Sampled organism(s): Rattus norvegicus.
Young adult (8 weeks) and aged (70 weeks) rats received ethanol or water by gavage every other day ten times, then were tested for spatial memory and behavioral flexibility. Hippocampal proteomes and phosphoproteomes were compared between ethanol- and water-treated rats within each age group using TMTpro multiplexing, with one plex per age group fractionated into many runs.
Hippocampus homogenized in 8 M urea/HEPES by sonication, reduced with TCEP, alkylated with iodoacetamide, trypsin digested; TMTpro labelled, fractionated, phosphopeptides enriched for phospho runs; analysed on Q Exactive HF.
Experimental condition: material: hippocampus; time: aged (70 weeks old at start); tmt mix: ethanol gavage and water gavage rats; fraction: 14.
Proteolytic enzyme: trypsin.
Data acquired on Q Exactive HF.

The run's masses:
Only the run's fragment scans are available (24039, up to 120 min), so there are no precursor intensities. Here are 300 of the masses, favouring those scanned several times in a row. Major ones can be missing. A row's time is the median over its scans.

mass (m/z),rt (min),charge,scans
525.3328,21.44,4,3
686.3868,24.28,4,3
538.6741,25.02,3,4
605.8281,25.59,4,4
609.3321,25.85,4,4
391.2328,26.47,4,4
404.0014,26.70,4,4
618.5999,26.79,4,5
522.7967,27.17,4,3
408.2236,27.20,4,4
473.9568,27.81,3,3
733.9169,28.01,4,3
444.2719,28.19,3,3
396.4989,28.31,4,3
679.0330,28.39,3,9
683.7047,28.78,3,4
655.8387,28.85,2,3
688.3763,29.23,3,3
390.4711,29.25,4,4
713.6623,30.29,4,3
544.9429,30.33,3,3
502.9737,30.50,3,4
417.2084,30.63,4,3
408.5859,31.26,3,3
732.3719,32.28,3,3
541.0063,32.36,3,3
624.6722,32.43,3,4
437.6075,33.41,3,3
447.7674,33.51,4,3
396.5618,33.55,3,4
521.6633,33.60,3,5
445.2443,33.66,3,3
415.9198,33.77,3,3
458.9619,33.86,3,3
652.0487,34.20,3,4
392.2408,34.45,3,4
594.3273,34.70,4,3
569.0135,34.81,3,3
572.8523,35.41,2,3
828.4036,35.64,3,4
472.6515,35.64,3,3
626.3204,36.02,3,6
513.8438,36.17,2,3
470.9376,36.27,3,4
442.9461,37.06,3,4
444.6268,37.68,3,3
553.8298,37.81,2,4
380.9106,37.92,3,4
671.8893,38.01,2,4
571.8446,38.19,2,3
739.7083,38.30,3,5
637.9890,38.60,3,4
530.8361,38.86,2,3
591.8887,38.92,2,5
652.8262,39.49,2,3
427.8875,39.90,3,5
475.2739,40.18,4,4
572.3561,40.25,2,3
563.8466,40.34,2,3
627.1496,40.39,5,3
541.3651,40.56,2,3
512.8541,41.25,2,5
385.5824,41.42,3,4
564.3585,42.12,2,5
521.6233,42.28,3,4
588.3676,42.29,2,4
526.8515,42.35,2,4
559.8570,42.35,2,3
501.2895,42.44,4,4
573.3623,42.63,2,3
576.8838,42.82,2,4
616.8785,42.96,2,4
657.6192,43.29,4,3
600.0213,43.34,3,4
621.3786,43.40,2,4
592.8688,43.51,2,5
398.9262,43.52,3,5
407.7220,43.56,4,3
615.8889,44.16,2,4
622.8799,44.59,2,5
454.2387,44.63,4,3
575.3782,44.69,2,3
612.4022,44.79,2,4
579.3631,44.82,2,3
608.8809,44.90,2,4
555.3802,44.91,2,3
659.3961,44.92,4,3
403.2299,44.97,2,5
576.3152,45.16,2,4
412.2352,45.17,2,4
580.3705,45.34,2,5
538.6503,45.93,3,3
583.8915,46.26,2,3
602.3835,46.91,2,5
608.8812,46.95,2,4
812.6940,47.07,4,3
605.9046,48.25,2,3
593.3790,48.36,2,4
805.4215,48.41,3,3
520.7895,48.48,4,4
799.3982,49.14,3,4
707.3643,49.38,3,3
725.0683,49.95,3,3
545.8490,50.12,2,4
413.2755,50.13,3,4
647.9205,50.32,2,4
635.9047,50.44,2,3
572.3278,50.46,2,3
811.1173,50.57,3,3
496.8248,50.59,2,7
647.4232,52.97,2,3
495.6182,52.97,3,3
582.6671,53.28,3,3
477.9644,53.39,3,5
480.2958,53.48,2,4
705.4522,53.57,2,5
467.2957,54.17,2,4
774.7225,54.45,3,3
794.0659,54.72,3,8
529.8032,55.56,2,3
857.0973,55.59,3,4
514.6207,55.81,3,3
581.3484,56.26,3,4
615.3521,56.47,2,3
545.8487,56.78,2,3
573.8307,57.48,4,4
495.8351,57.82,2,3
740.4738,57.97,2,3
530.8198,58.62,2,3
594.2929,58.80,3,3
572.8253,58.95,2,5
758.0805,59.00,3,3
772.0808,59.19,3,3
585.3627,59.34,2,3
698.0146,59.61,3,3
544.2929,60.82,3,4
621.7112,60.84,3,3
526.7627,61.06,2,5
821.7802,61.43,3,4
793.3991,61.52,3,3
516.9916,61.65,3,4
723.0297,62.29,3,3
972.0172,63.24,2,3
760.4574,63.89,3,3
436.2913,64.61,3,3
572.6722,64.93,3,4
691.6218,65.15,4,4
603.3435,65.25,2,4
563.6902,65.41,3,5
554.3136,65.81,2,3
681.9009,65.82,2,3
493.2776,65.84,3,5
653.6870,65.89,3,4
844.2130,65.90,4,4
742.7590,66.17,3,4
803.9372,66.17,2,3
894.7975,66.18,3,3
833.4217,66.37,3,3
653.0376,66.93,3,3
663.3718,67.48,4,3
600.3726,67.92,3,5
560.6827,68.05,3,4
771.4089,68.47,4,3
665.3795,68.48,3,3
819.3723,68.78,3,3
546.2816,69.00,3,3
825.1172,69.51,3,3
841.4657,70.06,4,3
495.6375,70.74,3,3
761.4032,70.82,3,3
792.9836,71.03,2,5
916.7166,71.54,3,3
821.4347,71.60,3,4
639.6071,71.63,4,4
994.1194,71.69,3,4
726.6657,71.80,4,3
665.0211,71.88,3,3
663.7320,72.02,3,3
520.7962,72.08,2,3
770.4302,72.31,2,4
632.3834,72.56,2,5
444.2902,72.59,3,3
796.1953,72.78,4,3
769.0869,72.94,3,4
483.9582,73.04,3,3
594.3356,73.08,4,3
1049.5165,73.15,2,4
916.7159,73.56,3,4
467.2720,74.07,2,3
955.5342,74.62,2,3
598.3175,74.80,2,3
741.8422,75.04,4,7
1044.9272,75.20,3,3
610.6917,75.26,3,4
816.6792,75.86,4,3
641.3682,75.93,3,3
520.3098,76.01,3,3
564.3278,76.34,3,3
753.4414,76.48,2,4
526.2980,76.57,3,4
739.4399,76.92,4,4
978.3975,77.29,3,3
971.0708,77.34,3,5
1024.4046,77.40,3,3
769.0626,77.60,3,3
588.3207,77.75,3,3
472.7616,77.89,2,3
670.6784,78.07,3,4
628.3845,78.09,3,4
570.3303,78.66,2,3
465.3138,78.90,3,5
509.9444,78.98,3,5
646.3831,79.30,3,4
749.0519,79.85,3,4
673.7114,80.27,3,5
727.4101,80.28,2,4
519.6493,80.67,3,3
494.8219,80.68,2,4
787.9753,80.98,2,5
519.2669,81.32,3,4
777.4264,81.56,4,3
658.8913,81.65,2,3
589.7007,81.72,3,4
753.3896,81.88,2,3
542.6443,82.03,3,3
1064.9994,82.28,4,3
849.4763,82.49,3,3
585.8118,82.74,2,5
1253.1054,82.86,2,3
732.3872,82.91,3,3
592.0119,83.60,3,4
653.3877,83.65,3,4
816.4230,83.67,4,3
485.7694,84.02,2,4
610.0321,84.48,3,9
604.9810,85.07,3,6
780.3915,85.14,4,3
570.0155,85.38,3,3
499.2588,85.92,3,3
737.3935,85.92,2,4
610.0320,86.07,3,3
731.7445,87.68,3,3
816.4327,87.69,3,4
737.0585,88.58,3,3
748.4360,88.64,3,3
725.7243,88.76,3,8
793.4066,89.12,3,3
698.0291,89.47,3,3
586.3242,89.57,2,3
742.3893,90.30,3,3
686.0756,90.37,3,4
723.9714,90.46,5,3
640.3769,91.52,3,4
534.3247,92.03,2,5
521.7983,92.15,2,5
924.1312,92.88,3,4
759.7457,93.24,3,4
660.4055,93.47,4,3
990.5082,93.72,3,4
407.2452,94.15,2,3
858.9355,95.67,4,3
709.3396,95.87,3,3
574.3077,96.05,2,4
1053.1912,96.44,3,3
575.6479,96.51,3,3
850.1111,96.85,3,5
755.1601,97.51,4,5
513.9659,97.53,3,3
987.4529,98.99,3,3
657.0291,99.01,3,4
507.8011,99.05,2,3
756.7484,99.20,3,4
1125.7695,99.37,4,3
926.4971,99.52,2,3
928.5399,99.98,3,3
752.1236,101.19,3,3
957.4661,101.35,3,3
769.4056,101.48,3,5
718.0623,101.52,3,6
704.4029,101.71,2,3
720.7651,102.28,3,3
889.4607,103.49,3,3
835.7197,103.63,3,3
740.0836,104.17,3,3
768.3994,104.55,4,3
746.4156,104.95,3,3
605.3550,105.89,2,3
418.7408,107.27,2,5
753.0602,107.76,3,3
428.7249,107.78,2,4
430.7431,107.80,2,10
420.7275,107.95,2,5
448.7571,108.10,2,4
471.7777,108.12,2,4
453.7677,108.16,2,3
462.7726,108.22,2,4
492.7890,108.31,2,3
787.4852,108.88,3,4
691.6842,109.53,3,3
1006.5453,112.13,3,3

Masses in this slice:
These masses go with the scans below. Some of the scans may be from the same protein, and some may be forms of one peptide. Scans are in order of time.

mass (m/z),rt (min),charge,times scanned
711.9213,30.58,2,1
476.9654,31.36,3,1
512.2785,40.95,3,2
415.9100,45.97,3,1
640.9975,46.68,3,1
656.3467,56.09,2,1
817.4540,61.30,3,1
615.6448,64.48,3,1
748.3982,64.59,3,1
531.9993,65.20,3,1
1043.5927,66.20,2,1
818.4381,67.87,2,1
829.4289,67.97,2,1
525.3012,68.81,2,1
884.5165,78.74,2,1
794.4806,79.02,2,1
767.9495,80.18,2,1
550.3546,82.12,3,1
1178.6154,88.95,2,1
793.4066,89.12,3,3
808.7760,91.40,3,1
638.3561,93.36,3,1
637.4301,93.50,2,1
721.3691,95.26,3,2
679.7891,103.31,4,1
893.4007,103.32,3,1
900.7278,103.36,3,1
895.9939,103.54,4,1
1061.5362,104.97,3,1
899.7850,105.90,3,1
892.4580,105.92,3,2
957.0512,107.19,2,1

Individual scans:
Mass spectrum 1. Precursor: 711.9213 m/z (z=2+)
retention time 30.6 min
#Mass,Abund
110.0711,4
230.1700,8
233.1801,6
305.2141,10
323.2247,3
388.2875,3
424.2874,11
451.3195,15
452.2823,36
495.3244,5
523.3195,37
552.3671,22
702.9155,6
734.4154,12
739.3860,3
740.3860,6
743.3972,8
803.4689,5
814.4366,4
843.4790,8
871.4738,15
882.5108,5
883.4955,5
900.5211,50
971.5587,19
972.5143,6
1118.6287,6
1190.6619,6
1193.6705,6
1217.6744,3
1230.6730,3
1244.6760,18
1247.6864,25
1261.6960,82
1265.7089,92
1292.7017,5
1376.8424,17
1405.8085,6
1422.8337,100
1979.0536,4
Ion assignments: 110.07 [H immonium], 305.21 [tag ion], 424.29 [a1], 451.32 [y1], 452.28 [b1], 495.32 [a2], 523.32 [b2], 552.37 [y2], 702.92 [precursor-H2O++], 734.42 [b4], 803.47 [y4], 843.48 [a5], 871.47 [b5], 882.51 [y5-H2O], 883.50 [y5-NH3], 900.52 [y5], 971.56 [y6], 972.51 [b6], 1422.83 [precursor]
Rank 1: [TMTpro]-FAPNHTK[TMTpro] (99%)
Protein: Erythrocyte membrane protein band 4.1-like 3 (Epb41l3, A6KF70)

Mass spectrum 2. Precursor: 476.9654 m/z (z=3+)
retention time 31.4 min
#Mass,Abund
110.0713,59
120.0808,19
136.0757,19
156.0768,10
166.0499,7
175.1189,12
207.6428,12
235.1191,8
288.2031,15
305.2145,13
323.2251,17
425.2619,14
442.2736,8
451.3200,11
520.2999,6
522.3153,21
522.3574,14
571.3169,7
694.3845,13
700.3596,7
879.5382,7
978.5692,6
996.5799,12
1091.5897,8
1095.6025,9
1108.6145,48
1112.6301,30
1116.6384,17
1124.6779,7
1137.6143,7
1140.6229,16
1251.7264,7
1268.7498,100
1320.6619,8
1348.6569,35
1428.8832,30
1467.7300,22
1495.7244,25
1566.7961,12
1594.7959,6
Ion assignments: 136.08 [Y immonium], 305.21 [tag ion], 451.32 [y1], 522.36 [y2], 694.38 [b3-NH3], 978.57 [b6], 1428.88 [precursor]
Rank 1: [TMTpro]-RYSPVAK[TMTpro] (90%)
Protein: Disks large homolog 4 (Dlg4, P31016)

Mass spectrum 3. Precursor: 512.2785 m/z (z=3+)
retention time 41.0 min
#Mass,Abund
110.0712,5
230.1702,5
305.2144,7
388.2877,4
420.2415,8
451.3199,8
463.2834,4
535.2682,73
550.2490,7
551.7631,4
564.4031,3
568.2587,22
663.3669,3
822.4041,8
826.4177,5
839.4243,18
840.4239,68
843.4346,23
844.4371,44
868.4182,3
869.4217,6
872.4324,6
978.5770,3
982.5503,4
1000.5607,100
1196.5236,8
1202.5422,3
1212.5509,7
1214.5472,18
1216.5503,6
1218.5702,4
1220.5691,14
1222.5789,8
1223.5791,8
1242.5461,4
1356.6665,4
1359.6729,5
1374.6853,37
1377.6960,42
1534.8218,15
Ion assignments: none
Rank 1: no reliable match

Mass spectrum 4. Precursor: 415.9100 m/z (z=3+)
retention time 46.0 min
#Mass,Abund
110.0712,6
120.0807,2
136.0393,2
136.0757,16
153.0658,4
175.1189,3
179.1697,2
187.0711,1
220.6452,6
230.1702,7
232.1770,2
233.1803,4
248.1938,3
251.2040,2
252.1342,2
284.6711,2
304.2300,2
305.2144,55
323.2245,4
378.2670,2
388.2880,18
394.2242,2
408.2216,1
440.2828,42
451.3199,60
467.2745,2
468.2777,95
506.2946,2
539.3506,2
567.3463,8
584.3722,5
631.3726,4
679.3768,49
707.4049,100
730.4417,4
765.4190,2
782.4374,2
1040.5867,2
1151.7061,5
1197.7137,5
Ion assignments: 136.08 [Y immonium], 175.12 [y1], 305.21 [tag ion], 440.28 [a1], 468.28 [b1], 539.35 [a2], 567.35 [b2], 679.38 [y5]
Rank 1: [TMTpro]-YVLDYLR (60%)
Protein: a variant or close relative of Potassium channel tetramerization domain containing 12 (Kctd12, A0A8I5Y7I2), if the peptide is right

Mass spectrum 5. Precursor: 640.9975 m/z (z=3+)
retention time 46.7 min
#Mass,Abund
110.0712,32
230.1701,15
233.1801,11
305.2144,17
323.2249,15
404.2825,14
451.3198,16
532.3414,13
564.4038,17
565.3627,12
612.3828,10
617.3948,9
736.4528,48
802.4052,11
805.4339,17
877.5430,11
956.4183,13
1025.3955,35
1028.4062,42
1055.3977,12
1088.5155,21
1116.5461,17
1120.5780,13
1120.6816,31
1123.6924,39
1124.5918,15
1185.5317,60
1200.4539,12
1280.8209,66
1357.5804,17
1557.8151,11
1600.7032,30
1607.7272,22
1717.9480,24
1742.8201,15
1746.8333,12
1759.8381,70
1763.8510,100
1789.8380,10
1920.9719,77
Ion assignments: 305.21 [tag ion], 451.32 [y1], 564.40 [y2], 736.45 [y4], 805.43 [b5], 1116.55 [y8], 1185.53 [b9], 1357.58 [b11], 1920.97 [precursor]
Rank 1: [TMTpro]-SIQGDGEGDGDLK[TMTpro] with a sodium ion in place of a proton (+21.982 Da) (unlocalised) (40%)
Protein: Beta-soluble NSF attachment protein (Napb, P85969), if the peptide is right

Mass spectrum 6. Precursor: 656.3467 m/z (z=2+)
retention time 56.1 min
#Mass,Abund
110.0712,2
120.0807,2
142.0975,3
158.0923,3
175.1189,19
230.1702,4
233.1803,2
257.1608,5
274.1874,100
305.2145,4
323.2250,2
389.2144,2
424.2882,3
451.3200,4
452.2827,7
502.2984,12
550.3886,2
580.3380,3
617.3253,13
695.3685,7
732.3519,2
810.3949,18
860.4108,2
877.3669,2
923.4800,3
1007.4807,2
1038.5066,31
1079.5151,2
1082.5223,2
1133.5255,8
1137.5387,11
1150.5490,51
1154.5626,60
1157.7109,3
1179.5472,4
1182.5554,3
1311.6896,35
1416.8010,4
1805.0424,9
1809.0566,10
Ion assignments: 120.08 [F immonium], 158.09 [y1-NH3], 175.12 [y1], 257.16 [y2-NH3], 274.19 [y2], 305.21 [tag ion], 389.21 [y3], 424.29 [a1], 452.28 [b1], 502.30 [y4], 580.34 [b2], 617.33 [y5], 695.37 [b3], 732.35 [y6], 810.39 [b4], 860.41 [y7], 923.48 [b5], 1038.51 [b6], 1311.69 [precursor]
Rank 1: [TMTpro]-FQDDLDVR (99%)
Protein: Ras GTPase-activating protein 3 (Rasa3, Q9QYJ2)

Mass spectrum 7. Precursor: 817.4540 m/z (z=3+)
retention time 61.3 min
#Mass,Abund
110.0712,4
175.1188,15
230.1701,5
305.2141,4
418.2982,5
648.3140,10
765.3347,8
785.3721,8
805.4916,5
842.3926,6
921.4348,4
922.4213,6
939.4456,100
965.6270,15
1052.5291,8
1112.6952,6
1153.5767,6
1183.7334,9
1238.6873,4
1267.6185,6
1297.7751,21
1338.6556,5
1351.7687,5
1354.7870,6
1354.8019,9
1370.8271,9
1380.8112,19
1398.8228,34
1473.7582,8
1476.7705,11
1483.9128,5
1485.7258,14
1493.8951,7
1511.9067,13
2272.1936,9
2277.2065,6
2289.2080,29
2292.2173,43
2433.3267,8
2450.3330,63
Ion assignments: 110.07 [H immonium], 175.12 [y1], 305.21 [tag ion], 418.30 [b1], 648.31 [y6], 785.37 [y7], 842.39 [y8], 921.43 [y9-H2O], 922.42 [y9-NH3], 939.45 [y9], 965.63 [b3], 1052.53 [y10], 1112.70 [b4], 1153.58 [y11], 1183.73 [b5], 1267.62 [y12], 1297.78 [b6], 1338.66 [y13], 1370.83 [a7], 1380.81 [b7-H2O], 1398.82 [b7], 1483.91 [a8], 1485.73 [y14], 1493.90 [b8-H2O], 1511.91 [b8], 2450.33 [precursor]
Rank 1: [TMTpro]-IK[TMTpro]DFANTIPGHGGIMDR (99%)
Protein: Phosphatidate cytidylyltransferase 1 (Cds1, O35052) (or a close relative)

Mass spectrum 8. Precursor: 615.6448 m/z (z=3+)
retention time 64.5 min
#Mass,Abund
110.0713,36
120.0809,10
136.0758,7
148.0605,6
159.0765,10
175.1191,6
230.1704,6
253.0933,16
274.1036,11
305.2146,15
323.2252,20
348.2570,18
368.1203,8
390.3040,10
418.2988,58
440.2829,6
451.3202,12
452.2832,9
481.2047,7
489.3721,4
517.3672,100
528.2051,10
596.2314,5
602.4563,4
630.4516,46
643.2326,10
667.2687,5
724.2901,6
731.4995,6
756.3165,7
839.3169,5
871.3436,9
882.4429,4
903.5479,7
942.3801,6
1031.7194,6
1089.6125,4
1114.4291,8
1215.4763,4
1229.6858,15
Ion assignments: 110.07 [H immonium], 148.06 [y1], 159.08 [internal TG], 253.09 [internal DH], 274.10 [internal TGD], 305.21 [tag ion], 368.12 [internal DHD], 390.30 [a1], 418.30 [b1], 481.20 [internal DIDH], 489.37 [a2], 517.37 [b2], 528.21 [y4], 602.46 [a3], 630.45 [b3], 643.23 [y5], 731.50 [b4], 756.32 [y6], 871.34 [y7], 903.55 [b6], 942.38 [y8], 1089.61 [b8], 1114.43 [y10], 1215.48 [y11]
Rank 1: [TMTpro]-IVITGDADIDHDQE (99%)
Protein: a variant or close relative of Erythrocyte membrane protein band 4.1-like 3 (Epb41l3, A6KF70)

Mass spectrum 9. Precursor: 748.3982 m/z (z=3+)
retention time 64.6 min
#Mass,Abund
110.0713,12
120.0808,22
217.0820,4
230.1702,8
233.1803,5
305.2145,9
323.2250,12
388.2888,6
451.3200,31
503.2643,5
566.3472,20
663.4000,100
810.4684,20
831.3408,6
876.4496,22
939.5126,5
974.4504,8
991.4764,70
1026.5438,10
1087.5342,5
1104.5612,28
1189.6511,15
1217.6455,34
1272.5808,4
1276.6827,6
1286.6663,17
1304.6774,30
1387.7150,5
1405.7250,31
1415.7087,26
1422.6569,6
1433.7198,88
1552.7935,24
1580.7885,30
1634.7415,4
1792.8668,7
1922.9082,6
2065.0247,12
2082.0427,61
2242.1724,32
Ion assignments: 120.08 [F immonium], 217.08 [internal SE], 305.21 [tag ion], 451.32 [y1], 566.35 [y2], 663.40 [y3], 810.47 [y4], 876.45 [b5], 939.51 [y5], 974.45 [b6-NH3], 991.48 [b6], 1026.54 [y6], 1087.53 [b7-NH3], 1104.56 [b7], 1189.65 [a8], 1217.65 [b8], 1276.68 [a9], 1286.67 [b9-H2O], 1304.68 [b9], 1405.73 [a10], 1415.71 [b10-H2O], 1433.72 [b10], 1552.79 [a11], 1580.79 [b11], 1792.87 [b13]
Rank 1: [TMTpro]-DRANDDLLSEFPDK[TMTpro] (99%)
Protein: Disks large homolog 4 (Dlg4, P31016)

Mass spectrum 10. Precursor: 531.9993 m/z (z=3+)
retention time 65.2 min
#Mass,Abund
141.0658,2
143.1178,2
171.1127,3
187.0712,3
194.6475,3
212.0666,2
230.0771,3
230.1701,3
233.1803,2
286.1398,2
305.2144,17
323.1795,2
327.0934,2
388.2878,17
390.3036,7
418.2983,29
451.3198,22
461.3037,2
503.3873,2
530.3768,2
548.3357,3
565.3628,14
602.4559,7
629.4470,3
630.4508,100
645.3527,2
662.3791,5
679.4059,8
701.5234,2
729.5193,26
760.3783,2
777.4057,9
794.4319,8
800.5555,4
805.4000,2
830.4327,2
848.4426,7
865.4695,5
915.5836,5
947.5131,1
Ion assignments: 143.12 [internal VA-CO], 171.11 [internal VA], 187.07 [internal AD], 230.08 [internal DN], 286.14 [internal VAD], 305.21 [tag ion], 390.30 [a1], 418.30 [b1], 451.32 [y1], 503.39 [a2], 548.34 [y2-NH3], 565.36 [y2], 602.46 [a3], 630.45 [b3], 662.38 [y3-NH3], 679.41 [y3], 701.52 [a4], 729.52 [b4], 777.41 [y4-NH3], 794.43 [y4], 800.56 [b5], 848.44 [y5-NH3], 865.47 [y5], 915.58 [b6], 947.51 [y6-NH3]
Rank 1: [TMTpro]-ILVVADNNK[TMTpro] (99%)
Protein: Plastin 1 (Pls1, A0A0G2QC04)

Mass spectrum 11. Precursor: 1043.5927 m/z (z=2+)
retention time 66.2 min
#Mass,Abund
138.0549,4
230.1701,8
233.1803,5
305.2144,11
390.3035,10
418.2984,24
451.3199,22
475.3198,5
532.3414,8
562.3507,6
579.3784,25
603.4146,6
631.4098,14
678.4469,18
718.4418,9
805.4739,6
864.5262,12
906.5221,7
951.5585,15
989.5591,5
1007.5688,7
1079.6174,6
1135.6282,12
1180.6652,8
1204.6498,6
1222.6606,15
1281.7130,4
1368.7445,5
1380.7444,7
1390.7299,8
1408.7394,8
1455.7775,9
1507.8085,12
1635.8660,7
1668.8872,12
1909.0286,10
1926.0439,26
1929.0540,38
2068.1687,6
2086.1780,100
Ion assignments: 305.21 [tag ion], 390.30 [a1], 418.30 [b1], 451.32 [y1], 475.32 [b2], 532.34 [b3], 562.35 [y2-NH3], 579.38 [y2], 603.41 [a4], 631.41 [b4], 678.45 [y3], 718.44 [b5], 805.47 [b6], 864.53 [y4], 906.52 [b7], 951.56 [y5], 989.56 [b8-H2O], 1007.57 [b8], 1079.62 [y6], 1135.63 [b9], 1180.67 [y7], 1204.65 [b10-H2O], 1222.66 [b10], 1281.71 [y8], 1368.74 [y9], 1380.74 [a11], 1390.73 [b11-H2O], 1408.74 [b11], 1455.78 [y10], 1507.81 [b12], 1635.87 [b13], 1668.89 [y13], 2086.18 [precursor]
Rank 1: [TMTpro]-IGGVSSTTQSWVQK[TMTpro] (99%)
Protein: Erythrocyte membrane protein band 4.1-like 3 (Epb41l3, A6KF70)

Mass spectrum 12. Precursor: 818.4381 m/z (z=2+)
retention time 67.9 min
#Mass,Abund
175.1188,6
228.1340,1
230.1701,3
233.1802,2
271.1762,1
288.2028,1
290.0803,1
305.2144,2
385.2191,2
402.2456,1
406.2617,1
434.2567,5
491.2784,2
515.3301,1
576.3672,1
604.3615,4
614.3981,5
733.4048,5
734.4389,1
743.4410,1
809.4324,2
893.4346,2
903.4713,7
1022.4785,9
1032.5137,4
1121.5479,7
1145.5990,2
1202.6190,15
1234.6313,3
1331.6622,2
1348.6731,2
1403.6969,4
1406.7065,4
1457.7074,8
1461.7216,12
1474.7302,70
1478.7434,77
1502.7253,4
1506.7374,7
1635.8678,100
Ion assignments: 175.12 [y1], 271.18 [y2-NH3], 288.20 [y2], 305.21 [tag ion], 385.22 [y3-NH3], 402.25 [y3], 406.26 [a1], 434.26 [b1], 491.28 [b2], 515.33 [y4], 576.37 [a3], 604.36 [b3], 614.40 [y5], 733.40 [b4], 743.44 [y6], 809.43 [precursor-H2O++], 893.43 [b5], 903.47 [y7], 1022.48 [b6], 1032.51 [y8], 1121.55 [b7], 1145.60 [y9], 1202.62 [y10], 1234.63 [b8], 1348.67 [b9], 1635.87 [precursor]
Rank 1: [TMTpro]-EGIEC[Carbamidomethyl]EVINLR (99%)
Protein: Pyruvate dehydrogenase E1 component subunit beta, mitochondrial (Pdhb, P49432)

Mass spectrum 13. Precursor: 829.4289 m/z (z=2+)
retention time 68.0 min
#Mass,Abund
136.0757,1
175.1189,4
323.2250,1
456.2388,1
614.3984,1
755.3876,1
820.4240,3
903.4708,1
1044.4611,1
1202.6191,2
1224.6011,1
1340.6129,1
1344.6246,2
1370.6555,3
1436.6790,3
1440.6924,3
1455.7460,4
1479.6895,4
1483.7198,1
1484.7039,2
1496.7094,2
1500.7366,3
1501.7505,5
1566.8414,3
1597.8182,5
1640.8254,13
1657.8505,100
Ion assignments: 175.12 [y1], 456.24 [b1], 614.40 [y5], 755.39 [b4], 820.42 [precursor-H2O++], 903.47 [y7], 1044.46 [b6], 1202.62 [y10], 1370.66 [b9], 1657.85 [precursor]
Rank 1: [TMTpro]-EGIEC[Carbamidomethyl]EVINLR and a sodium ion in place of a proton (+21.982 Da), position not fixed by the fragments (40%)
Protein: Pyruvate dehydrogenase E1 component subunit beta, mitochondrial (Pdhb, P49432), if the peptide is right

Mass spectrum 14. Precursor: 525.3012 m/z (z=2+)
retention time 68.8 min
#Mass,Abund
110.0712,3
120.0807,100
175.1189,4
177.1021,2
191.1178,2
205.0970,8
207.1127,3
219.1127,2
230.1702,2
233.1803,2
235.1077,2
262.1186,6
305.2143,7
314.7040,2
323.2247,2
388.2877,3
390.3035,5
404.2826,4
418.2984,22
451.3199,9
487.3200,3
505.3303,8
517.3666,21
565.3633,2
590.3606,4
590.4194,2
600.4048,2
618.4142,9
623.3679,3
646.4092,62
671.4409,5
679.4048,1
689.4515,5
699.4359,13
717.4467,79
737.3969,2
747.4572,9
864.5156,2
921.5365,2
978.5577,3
Ion assignments: none
Rank 1: unknown

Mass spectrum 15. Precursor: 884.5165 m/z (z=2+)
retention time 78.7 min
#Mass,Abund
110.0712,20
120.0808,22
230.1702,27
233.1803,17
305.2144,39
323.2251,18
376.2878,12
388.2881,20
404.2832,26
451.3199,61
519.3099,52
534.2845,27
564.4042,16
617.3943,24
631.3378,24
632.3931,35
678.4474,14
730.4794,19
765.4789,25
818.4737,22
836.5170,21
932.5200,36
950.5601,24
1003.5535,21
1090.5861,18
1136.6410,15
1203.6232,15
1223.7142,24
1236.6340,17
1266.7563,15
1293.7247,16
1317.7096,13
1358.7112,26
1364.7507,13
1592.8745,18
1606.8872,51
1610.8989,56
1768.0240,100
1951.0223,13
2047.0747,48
Ion assignments: 305.21 [tag ion], 376.29 [a1], 404.28 [b1], 451.32 [y1], 519.31 [b2], 564.40 [y2], 632.39 [b3], 678.45 [y3], 765.48 [y4], 818.47 [b4], 836.52 [y5], 932.52 [b5], 950.56 [y6], 1003.55 [b6], 1090.59 [b7], 1136.64 [y7], 1317.71 [b9], 1364.75 [y9], 1768.02 [precursor]
Rank 1: [TMTpro]-VDLWNASNLK[TMTpro] (99%)
Protein: Ras GTPase-activating protein 3 (Rasa3, Q9QYJ2)

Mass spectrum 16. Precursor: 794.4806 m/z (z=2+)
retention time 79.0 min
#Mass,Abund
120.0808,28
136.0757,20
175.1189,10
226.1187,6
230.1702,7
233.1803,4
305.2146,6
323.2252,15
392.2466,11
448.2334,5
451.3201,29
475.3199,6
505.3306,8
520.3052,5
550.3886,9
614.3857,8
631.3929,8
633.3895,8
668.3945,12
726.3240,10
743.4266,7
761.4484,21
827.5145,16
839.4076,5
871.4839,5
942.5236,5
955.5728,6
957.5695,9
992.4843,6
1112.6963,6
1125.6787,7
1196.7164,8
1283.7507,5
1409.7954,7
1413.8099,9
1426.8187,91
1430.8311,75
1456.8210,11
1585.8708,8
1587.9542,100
Ion assignments: 120.08 [F immonium], 175.12 [y1], 305.21 [tag ion], 392.25 [b1], 520.31 [b3], 631.39 [y5], 633.39 [b4], 761.45 [b5], 827.51 [y7], 955.57 [y8], 957.57 [b7], 1125.68 [y10], 1196.72 [y11], 1587.95 [precursor]
Rank 1: [TMTpro]-SAGLQPVPIVFR (99%)
Protein: Pyruvate dehydrogenase E1 component subunit beta, mitochondrial (Pdhb, P49432)

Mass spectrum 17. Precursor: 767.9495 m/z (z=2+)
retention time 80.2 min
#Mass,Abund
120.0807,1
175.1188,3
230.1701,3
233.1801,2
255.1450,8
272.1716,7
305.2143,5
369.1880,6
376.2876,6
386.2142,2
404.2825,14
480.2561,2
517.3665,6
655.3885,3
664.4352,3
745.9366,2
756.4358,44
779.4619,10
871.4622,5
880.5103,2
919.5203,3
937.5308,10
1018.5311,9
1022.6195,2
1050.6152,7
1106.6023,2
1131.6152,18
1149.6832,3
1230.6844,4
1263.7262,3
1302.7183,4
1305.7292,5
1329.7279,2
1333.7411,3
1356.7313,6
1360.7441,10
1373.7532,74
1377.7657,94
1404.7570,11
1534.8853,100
Ion assignments: 120.08 [F immonium], 175.12 [y1], 255.15 [y2-NH3], 272.17 [y2], 305.21 [tag ion], 369.19 [y3-NH3], 376.29 [a1], 386.21 [y3], 404.28 [b1], 517.37 [b2], 655.39 [y6], 664.44 [b3], 756.44 [y7], 779.46 [b4], 871.46 [y8], 880.51 [b5], 919.52 [b6-H2O], 937.53 [b6], 1018.53 [y9], 1022.62 [a7], 1050.62 [b7], 1131.62 [y10], 1149.68 [b8], 1263.73 [b9], 1534.89 [precursor]
Rank 1: [TMTpro]-VLFDTGLVNPR (99%)
Protein: Nidogen 1 (Nid1, F1LM84)

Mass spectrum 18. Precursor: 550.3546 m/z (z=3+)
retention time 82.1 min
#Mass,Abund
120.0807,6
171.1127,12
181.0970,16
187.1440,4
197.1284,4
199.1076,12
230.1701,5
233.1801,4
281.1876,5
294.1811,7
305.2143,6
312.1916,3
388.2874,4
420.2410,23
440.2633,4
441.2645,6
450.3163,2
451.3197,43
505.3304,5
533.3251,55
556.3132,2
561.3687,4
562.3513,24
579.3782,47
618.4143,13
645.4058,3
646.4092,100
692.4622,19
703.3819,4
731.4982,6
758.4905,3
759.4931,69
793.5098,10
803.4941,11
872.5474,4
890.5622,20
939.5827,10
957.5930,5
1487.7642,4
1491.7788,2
Ion assignments: 171.11 [internal PT-CO], 181.10 [internal PT-H2O], 199.11 [internal PT], 294.18 [internal LPT-H2O], 305.21 [tag ion], 312.19 [internal LPT], 420.24 [b1], 451.32 [y1], 505.33 [a2], 533.33 [b2], 561.37 [y2-H2O], 562.35 [y2-NH3], 579.38 [y2], 618.41 [a3], 646.41 [b3], 692.46 [y3], 731.50 [a4], 759.49 [b4], 793.51 [y4], 872.55 [y5-H2O], 890.56 [y5], 939.58 [b6-H2O], 957.59 [b6]
Rank 1: [TMTpro]-DLILPTIQK[TMTpro] (99%)
Protein: Stalled ribosome sensor GCN1 (Gcn1, F1LRI5)

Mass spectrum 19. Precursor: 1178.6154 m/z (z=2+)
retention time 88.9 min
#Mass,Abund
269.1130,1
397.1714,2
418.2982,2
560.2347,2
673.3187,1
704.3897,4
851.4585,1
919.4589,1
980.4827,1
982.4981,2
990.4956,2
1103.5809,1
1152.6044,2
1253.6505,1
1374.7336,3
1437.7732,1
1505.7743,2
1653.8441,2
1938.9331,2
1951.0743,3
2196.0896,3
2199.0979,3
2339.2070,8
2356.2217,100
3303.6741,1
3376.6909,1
Ion assignments: 418.30 [b1], 704.39 [b4], 851.46 [b5], 919.46 [y9], 982.50 [b6], 990.50 [y10], 1103.58 [y11], 1152.60 [b8], 1253.65 [b9], 1374.73 [y14], 1437.77 [b11], 1505.77 [y15], 1938.93 [y19], 2356.22 [precursor]
Rank 1: [TMTpro]-LGNDFMGLTLASSQAVSNAR (90%)
Protein: Glyoxalase domain-containing protein 4 (Glod4, Q5I0D1)

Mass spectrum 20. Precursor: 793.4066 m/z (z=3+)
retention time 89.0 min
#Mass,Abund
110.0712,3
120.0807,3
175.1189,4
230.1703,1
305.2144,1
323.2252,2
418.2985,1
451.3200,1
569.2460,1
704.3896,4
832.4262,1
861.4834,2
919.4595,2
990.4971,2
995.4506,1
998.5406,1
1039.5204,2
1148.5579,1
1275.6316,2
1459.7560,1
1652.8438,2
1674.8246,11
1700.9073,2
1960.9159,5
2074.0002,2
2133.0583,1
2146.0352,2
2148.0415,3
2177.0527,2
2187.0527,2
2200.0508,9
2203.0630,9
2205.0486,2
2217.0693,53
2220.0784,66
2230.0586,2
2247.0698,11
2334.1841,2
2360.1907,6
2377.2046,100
Ion assignments: none
Rank 1: not identified

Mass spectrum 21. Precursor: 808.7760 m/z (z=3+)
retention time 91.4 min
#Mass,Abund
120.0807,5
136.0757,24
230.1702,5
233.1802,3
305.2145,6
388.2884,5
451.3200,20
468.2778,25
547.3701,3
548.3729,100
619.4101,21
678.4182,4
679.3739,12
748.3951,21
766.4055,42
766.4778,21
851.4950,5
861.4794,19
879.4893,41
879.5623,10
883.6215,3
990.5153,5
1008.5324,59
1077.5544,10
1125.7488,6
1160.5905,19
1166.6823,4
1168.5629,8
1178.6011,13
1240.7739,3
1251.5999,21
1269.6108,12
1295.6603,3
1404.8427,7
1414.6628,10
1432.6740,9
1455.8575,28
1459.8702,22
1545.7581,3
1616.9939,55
Ion assignments: 120.08 [F immonium], 136.08 [Y immonium], 305.21 [tag ion], 451.32 [y1], 468.28 [b1], 548.37 [y2], 619.41 [y3], 679.37 [b3], 748.40 [b4-H2O], 766.41 [b4], 766.48 [y4], 851.50 [a5], 861.48 [b5-H2O], 879.49 [b5], 879.56 [y5], 990.52 [b6-H2O], 1008.53 [b6], 1168.56 [b7], 1251.60 [b8-H2O], 1269.61 [b8], 1414.66 [b9-H2O], 1432.67 [b9], 1545.76 [b10]
Rank 1: [TMTpro]-YPNSLEC[Carbamidomethyl]TYIIFAPK[TMTpro] (99%)
Protein: Neuropilin-1 (Nrp1, Q9QWJ9)

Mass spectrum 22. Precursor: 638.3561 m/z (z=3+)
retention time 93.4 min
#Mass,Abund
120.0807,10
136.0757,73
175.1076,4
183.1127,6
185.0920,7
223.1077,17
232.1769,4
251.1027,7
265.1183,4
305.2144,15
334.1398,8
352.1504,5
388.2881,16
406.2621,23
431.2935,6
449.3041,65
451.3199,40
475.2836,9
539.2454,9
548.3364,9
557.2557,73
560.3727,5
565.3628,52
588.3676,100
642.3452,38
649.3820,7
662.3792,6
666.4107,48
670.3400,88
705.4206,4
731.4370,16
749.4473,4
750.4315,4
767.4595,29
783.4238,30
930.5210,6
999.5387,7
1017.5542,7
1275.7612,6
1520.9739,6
Ion assignments: 136.08 [Y immonium], 223.11 [internal SY-CO], 251.10 [internal SY], 265.12 [internal YT], 305.21 [tag ion], 334.14 [internal SYT-H2O], 352.15 [internal SYT], 406.26 [b1], 451.32 [y1], 539.25 [b2-H2O], 548.34 [y2-NH3], 557.26 [b2], 565.36 [y2], 642.35 [a3], 649.38 [y3-NH3], 666.41 [y3], 670.34 [b3], 749.45 [y4-H2O], 750.43 [y4-NH3], 767.46 [y4], 783.42 [b4], 930.52 [y5], 999.54 [y6-H2O], 1017.55 [y6]
Rank 1: [TMTpro]-TC[Trioxidation]LLISYTTNK[TMTpro] (90%)
Protein: Cell division control protein 42 homolog (Cdc42, Q8CFN2)

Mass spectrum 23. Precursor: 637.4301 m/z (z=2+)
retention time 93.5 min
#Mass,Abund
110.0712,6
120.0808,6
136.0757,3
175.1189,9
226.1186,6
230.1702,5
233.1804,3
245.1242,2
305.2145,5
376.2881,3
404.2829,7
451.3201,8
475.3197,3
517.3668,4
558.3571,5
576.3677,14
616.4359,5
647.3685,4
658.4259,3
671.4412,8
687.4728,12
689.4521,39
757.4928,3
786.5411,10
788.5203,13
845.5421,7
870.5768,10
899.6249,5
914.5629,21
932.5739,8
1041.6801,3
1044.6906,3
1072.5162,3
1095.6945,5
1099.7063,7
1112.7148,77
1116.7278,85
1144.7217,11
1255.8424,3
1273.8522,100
Ion assignments: 175.12 [y1], 245.12 [y2-NH3], 305.21 [tag ion], 376.29 [a1], 404.28 [b1], 517.37 [b2], 616.44 [b3], 658.43 [y6], 687.47 [b4], 757.49 [y7], 786.54 [b5], 870.58 [y8], 899.62 [b6], 1273.85 [precursor]
Rank 1: [TMTpro]-VLVAVLLSR (90%)
Protein: Stalled ribosome sensor GCN1 (Gcn1, F1LRI5)

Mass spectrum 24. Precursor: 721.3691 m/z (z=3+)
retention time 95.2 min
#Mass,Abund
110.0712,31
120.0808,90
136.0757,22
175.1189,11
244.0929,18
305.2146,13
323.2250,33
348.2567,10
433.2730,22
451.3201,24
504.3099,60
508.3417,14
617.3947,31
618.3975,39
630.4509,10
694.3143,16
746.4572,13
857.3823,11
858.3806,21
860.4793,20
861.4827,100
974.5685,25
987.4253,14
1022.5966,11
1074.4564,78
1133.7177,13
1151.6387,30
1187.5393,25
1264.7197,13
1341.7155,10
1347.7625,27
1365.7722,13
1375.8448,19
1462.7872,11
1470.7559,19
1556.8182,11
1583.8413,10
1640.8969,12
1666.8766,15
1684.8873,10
Ion assignments: none
Rank 1: not identified

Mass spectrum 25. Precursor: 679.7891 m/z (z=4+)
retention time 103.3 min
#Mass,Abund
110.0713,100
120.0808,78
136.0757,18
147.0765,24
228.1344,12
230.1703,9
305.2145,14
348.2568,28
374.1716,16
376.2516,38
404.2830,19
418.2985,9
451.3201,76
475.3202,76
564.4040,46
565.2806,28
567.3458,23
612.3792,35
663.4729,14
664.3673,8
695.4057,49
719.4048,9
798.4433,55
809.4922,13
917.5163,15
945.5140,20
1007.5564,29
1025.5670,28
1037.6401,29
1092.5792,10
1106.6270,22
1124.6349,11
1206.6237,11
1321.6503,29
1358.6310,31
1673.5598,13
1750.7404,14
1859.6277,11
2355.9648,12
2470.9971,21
Ion assignments: 110.07 [H immonium], 120.08 [F immonium], 147.08 [y1], 228.13 [y2-H2O], 305.21 [tag ion], 348.26 [a1], 376.25 [b1], 475.32 [b2], 612.38 [b3], 798.44 [b5], 917.52 [a6], 945.51 [b6], 1092.58 [b7], 1206.62 [b8], 1321.65 [b9], 2355.96 [b17], 2471.00 [b18]
Rank 1: [TMTpro]-AVHADFFNDFEDLFDDDDVQ + a calcium ion in place of two protons (+37.947 Da) (site open) (90%)
Protein: COP9 signalosome complex subunit 9 (Cops9, F7F834)

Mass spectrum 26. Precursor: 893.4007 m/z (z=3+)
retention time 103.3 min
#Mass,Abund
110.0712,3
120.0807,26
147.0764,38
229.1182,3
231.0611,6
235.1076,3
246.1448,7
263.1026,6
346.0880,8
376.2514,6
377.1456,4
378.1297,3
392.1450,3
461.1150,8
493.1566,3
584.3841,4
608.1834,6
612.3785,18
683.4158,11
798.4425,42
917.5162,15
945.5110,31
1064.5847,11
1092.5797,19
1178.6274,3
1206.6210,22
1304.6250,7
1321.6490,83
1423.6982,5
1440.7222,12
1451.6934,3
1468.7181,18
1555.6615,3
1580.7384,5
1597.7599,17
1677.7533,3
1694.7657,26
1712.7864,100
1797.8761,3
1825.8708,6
Relative to scan 25, the neutral mass is about 37.95 Da lighter. The peaks in common include that scan's b1, b3, b5, b6, b7, b8, b9 and y1.
Ion assignments: 110.07 [H immonium], 120.08 [F immonium], 147.08 [y1], 229.12 [y2-NH3], 231.06 [internal DD], 235.11 [internal DF-CO], 246.14 [y2], 263.10 [internal DF], 346.09 [internal DDD], 376.25 [b1], 377.15 [internal FND], 378.13 [internal FDD], 392.15 [internal DFE], 461.12 [internal DDDD], 493.16 [internal FDDD], 584.38 [a3], 612.38 [b3], 683.42 [b4], 798.44 [b5], 917.52 [a6], 945.51 [b6], 1064.58 [a7], 1092.58 [b7], 1178.63 [a8], 1206.62 [b8], 1304.63 [b9-NH3], 1321.65 [b9], 1440.72 [a10], 1451.69 [b10-NH3], 1468.72 [b10], 1580.74 [b11-NH3], 1597.76 [b11], 1694.77 [b12-H2O], 1712.79 [b12], 1797.88 [a13], 1825.87 [b13]
Rank 1: [TMTpro]-AVHADFFNDFEDLFDDDDVQ (99%)
Protein: COP9 signalosome complex subunit 9 (Cops9, F7F834)

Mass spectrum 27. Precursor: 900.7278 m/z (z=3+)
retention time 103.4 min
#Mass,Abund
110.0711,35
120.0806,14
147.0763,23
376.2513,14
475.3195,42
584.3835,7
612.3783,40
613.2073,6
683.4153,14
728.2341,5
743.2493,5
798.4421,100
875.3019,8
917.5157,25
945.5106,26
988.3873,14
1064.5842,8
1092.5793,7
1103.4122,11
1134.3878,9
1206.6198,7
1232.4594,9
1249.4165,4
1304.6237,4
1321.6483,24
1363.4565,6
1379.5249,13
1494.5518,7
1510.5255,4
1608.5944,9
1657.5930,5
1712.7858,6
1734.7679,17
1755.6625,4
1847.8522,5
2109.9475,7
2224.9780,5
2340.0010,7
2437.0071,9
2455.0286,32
Ion assignments: none
Rank 1: no peptide assigned

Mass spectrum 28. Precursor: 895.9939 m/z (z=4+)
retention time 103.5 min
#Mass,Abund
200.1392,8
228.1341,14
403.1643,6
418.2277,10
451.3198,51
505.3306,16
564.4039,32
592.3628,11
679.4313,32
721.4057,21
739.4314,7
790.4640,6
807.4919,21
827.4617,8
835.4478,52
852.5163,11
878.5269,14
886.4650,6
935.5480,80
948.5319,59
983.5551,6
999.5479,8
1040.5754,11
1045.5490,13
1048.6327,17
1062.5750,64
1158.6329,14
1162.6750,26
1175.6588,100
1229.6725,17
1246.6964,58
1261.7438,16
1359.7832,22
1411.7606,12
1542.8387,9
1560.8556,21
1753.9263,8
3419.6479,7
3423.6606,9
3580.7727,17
Ion assignments: 200.14 [internal NL-CO], 228.13 [internal NL], 451.32 [y1], 505.33 [b2], 564.40 [y2], 592.36 [b3], 679.43 [y3], 721.41 [b4], 790.46 [y4-NH3], 807.49 [y4], 835.45 [b5], 878.53 [y5], 935.55 [y6], 948.53 [b6], 1045.55 [b7-NH3], 1048.63 [y7], 1062.58 [b7], 1158.63 [b8-NH3], 1162.68 [y8], 1175.66 [b8], 1229.67 [b9-NH3], 1246.70 [b9], 1261.74 [y9], 1359.78 [b10], 1542.84 [b12-H2O], 1560.86 [b12]
Rank 1: [TMTpro]-TVSENLNLALNSASAIGC[Carbamidomethyl]TVVNIGAQDLK[TMTpro] (99%)
Protein: Plastin 1 (Pls1, A0A0G2QC04)

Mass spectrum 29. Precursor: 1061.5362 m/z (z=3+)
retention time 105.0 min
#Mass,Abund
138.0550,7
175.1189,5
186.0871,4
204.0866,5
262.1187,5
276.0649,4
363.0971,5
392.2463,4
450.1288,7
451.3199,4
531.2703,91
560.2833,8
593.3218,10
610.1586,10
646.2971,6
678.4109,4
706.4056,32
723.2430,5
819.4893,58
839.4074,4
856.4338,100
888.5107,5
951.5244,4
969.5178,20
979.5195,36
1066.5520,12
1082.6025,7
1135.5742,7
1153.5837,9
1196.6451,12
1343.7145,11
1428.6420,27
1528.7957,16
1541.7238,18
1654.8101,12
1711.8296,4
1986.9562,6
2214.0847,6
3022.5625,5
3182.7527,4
Ion assignments: 175.12 [y1], 186.09 [internal GQ], 262.12 [internal FN], 276.06 [internal C[Carbamidomethyl]D], 363.10 [internal SC[Carbamidomethyl]D], 392.25 [b1], 450.13 [internal SSC[Carbamidomethyl]D], 531.27 [y4], 593.32 [b3], 646.30 [y5], 678.41 [a4], 706.41 [b4], 819.49 [b5], 839.41 [y7-NH3], 856.43 [y7], 951.52 [a6], 969.52 [y8], 979.52 [b6], 1066.55 [b7], 1082.60 [y9], 1135.57 [b8-H2O], 1153.58 [b8], 1196.65 [y10], 1343.71 [y11], 1428.64 [b10], 1528.80 [y13], 1541.72 [b11], 1654.81 [b12], 1711.83 [b13], 1986.96 [b15], 2214.08 [b17]
Rank 1: [TMTpro]-SSNLLC[Carbamidomethyl]SSC[Carbamidomethyl]DLLGQFNLLPLDPVC[Carbamidomethyl]R (99%)
Protein: Selenoprotein F (Selenof, Q923V8)

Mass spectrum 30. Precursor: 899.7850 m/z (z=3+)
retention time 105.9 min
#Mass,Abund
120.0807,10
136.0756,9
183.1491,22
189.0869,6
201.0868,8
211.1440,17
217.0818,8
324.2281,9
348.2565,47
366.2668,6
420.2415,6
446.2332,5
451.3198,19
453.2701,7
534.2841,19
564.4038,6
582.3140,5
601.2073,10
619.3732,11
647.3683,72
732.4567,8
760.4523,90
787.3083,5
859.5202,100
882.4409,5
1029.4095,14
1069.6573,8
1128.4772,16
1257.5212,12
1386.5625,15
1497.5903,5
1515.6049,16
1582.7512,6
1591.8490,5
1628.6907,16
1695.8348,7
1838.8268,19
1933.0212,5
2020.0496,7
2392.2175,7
Ion assignments: 183.15 [internal PI-CO], 189.09 [internal ES-CO], 201.09 [y2-H2O], 211.14 [internal PI], 217.08 [internal ES], 324.23 [internal PIL], 420.24 [b1], 453.27 [internal PILE], 534.28 [b2], 582.31 [internal PILEE], 619.37 [a3], 647.37 [b3], 732.46 [a4], 760.45 [b4], 859.52 [b5], 1069.66 [b7], 1257.52 [y12], 1386.56 [y13], 1497.59 [y14-H2O], 1515.60 [y14], 1591.85 [b11], 1628.69 [y15], 1838.83 [y17], 1933.02 [b14], 2020.05 [b15], 2392.22 [b19]
Rank 1: [TMTpro]-DNLIVPILEEEVQNSVSGESEA and a sodium ion in place of a proton (+21.982 Da), position not fixed by the fragments (90%)
Protein: MOB-like protein phocein (Mob4, Q9QYW3)

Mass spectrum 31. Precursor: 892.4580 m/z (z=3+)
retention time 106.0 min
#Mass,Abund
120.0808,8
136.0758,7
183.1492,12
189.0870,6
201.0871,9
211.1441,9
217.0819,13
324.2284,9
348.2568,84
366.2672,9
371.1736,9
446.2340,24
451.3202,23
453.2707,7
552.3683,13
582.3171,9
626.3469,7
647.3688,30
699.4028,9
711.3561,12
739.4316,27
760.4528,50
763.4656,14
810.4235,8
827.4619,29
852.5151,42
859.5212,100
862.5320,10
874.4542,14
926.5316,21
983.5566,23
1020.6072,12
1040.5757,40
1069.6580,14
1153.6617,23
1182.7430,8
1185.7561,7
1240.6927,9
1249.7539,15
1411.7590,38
Against scan 30, this peptide measures about 21.98 Da lighter. The peaks in common include scan 30's b3, b4, b5 and b7.
Ion assignments: 201.09 [y2-H2O], 324.23 [internal PIL], 453.27 [internal PILE], 582.32 [internal PILEE], 647.37 [b3], 711.36 [internal PILEEE], 760.45 [b4], 859.52 [b5], 1069.66 [b7], 1182.74 [b8]
Rank 1: [TMTpro]-DNLIVPILEEEVQNSVSGESEA (60%)
Protein: MOB-like protein phocein (Mob4, Q9QYW3), if the peptide is right

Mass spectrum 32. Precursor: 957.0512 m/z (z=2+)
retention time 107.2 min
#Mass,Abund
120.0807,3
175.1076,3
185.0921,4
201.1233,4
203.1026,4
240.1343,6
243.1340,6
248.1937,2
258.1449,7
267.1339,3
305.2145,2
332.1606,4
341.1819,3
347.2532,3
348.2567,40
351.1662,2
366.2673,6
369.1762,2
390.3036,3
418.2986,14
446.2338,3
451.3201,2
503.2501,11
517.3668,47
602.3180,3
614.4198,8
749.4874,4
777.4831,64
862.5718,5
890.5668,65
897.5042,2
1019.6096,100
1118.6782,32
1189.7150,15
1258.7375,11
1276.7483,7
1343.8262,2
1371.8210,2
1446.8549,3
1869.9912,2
Ion assignments: 120.08 [F immonium], 175.11 [internal TT-CO], 185.09 [internal TT-H2O], 201.12 [internal SL], 203.10 [internal TT], 240.13 [internal VAS-H2O], 243.13 [internal IE], 258.14 [internal VAS], 267.13 [y2], 305.21 [tag ion], 390.30 [a1], 418.30 [b1], 503.25 [internal PYIE], 517.37 [b2], 602.32 [internal PYIEV], 614.42 [b3], 749.49 [a4], 777.48 [b4], 862.57 [a5], 890.57 [b5], 1019.61 [b6], 1118.68 [b7], 1189.72 [b8], 1258.74 [b9-H2O], 1276.75 [b9], 1371.82 [b10-H2O], 1446.85 [b11]
Rank 1: [TMTpro]-IVPYIEVASLGVTTF (99%)
Protein: Prosaposin receptor GPR37 (Gpr37, Q9QYC6)

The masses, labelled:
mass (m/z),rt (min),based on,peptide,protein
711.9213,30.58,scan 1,[TMTpro]-FAPNHTK[TMTpro],Epb41l3
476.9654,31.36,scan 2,[TMTpro]-RYSPVAK[TMTpro],Dlg4
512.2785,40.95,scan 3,unknown,-
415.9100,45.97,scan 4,[TMTpro]-YVLDYLR (uncertain),"a variant or close relative of Kctd12, if the peptide is right"
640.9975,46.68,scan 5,"[TMTpro]-SIQGDGEGDGDLK[TMTpro] plus a sodium ion in place of a proton (+21.982 Da), site not determined (only a guess)","Napb, if the peptide is right"
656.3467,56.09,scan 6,[TMTpro]-FQDDLDVR,Rasa3
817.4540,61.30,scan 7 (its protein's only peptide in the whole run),[TMTpro]-IK[TMTpro]DFANTIPGHGGIMDR,Cds1 (or a close relative) (rests on one peptide)
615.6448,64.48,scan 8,[TMTpro]-IVITGDADIDHDQE,a variant or close relative of Epb41l3
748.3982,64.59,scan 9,[TMTpro]-DRANDDLLSEFPDK[TMTpro],Dlg4
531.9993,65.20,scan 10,[TMTpro]-ILVVADNNK[TMTpro],Pls1
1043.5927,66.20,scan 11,[TMTpro]-IGGVSSTTQSWVQK[TMTpro],Epb41l3
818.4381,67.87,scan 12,[TMTpro]-EGIEC[Carbamidomethyl]EVINLR,Pdhb
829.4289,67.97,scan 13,[TMTpro]-EGIEC[Carbamidomethyl]EVINLR + a sodium ion in place of a proton (+21.982 Da) (site open) (only a guess),"Pdhb, if the peptide is right"
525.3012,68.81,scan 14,unknown,-
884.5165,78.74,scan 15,[TMTpro]-VDLWNASNLK[TMTpro],Rasa3
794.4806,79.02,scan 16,[TMTpro]-SAGLQPVPIVFR,Pdhb
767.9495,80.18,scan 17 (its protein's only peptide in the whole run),[TMTpro]-VLFDTGLVNPR,Nid1 (rests on one peptide)
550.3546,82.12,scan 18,[TMTpro]-DLILPTIQK[TMTpro],Gcn1
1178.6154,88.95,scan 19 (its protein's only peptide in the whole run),[TMTpro]-LGNDFMGLTLASSQAVSNAR,Glod4 (rests on one peptide)
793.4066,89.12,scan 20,unknown,-
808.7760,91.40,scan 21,[TMTpro]-YPNSLEC[Carbamidomethyl]TYIIFAPK[TMTpro],Nrp1
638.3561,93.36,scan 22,[TMTpro]-TC[Trioxidation]LLISYTTNK[TMTpro],Cdc42
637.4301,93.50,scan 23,[TMTpro]-VLVAVLLSR,Gcn1
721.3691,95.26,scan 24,unknown,-
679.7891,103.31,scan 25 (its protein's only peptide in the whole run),"[TMTpro]-AVHADFFNDFEDLFDDDDVQ, carrying a calcium ion in place of two protons (+37.947 Da) at an undetermined site",Cops9 (rests on one peptide)
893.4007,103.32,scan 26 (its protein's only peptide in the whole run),[TMTpro]-AVHADFFNDFEDLFDDDDVQ,Cops9 (rests on one peptide)
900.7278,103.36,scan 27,unknown,-
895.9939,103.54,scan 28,[TMTpro]-TVSENLNLALNSASAIGC[Carbamidomethyl]TVVNIGAQDLK[TMTpro],Pls1
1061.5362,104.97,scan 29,[TMTpro]-SSNLLC[Carbamidomethyl]SSC[Carbamidomethyl]DLLGQFNLLPLDPVC[Carbamidomethyl]R,Selenof
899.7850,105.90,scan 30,[TMTpro]-DNLIVPILEEEVQNSVSGESEA with a sodium ion in place of a proton (+21.982 Da); the site is not settled,Mob4
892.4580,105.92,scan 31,[TMTpro]-DNLIVPILEEEVQNSVSGESEA (uncertain),"Mob4, if the peptide is right"
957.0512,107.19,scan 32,[TMTpro]-IVPYIEVASLGVTTF,Gpr37

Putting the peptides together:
- Scans 1, 8 and 11: 3 peptides of Erythrocyte membrane protein band 4.1-like 3 (Epb41l3, A6KF70) or of its close relatives.
- Scans 2 and 9: 2 peptides of Disks large homolog 4 (Dlg4, P31016). These scans cover residues 293-299 and 545-558 of its 724 residues.
- Scans 6 and 15: 2 peptides of Ras GTPase-activating protein 3 (Rasa3, Q9QYJ2). These scans cover residues 228-237 and 467-474 of its 834 residues.
- Scans 10 and 28: 2 peptides of Plastin 1 (Pls1, A0A0G2QC04). These scans cover residues 59-67 and 191-219 of its 637 residues.
- Scans 12 and 16: 2 peptides of Pyruvate dehydrogenase E1 component subunit beta, mitochondrial (Pdhb, P49432). These scans cover residues 134-145 and 259-269 of its 359 residues. Scan 13 may belong here too.
- Scans 18 and 23: 2 peptides of Stalled ribosome sensor GCN1 (Gcn1, F1LRI5). These scans cover residues 260-268 and 568-576 of its 2671 residues.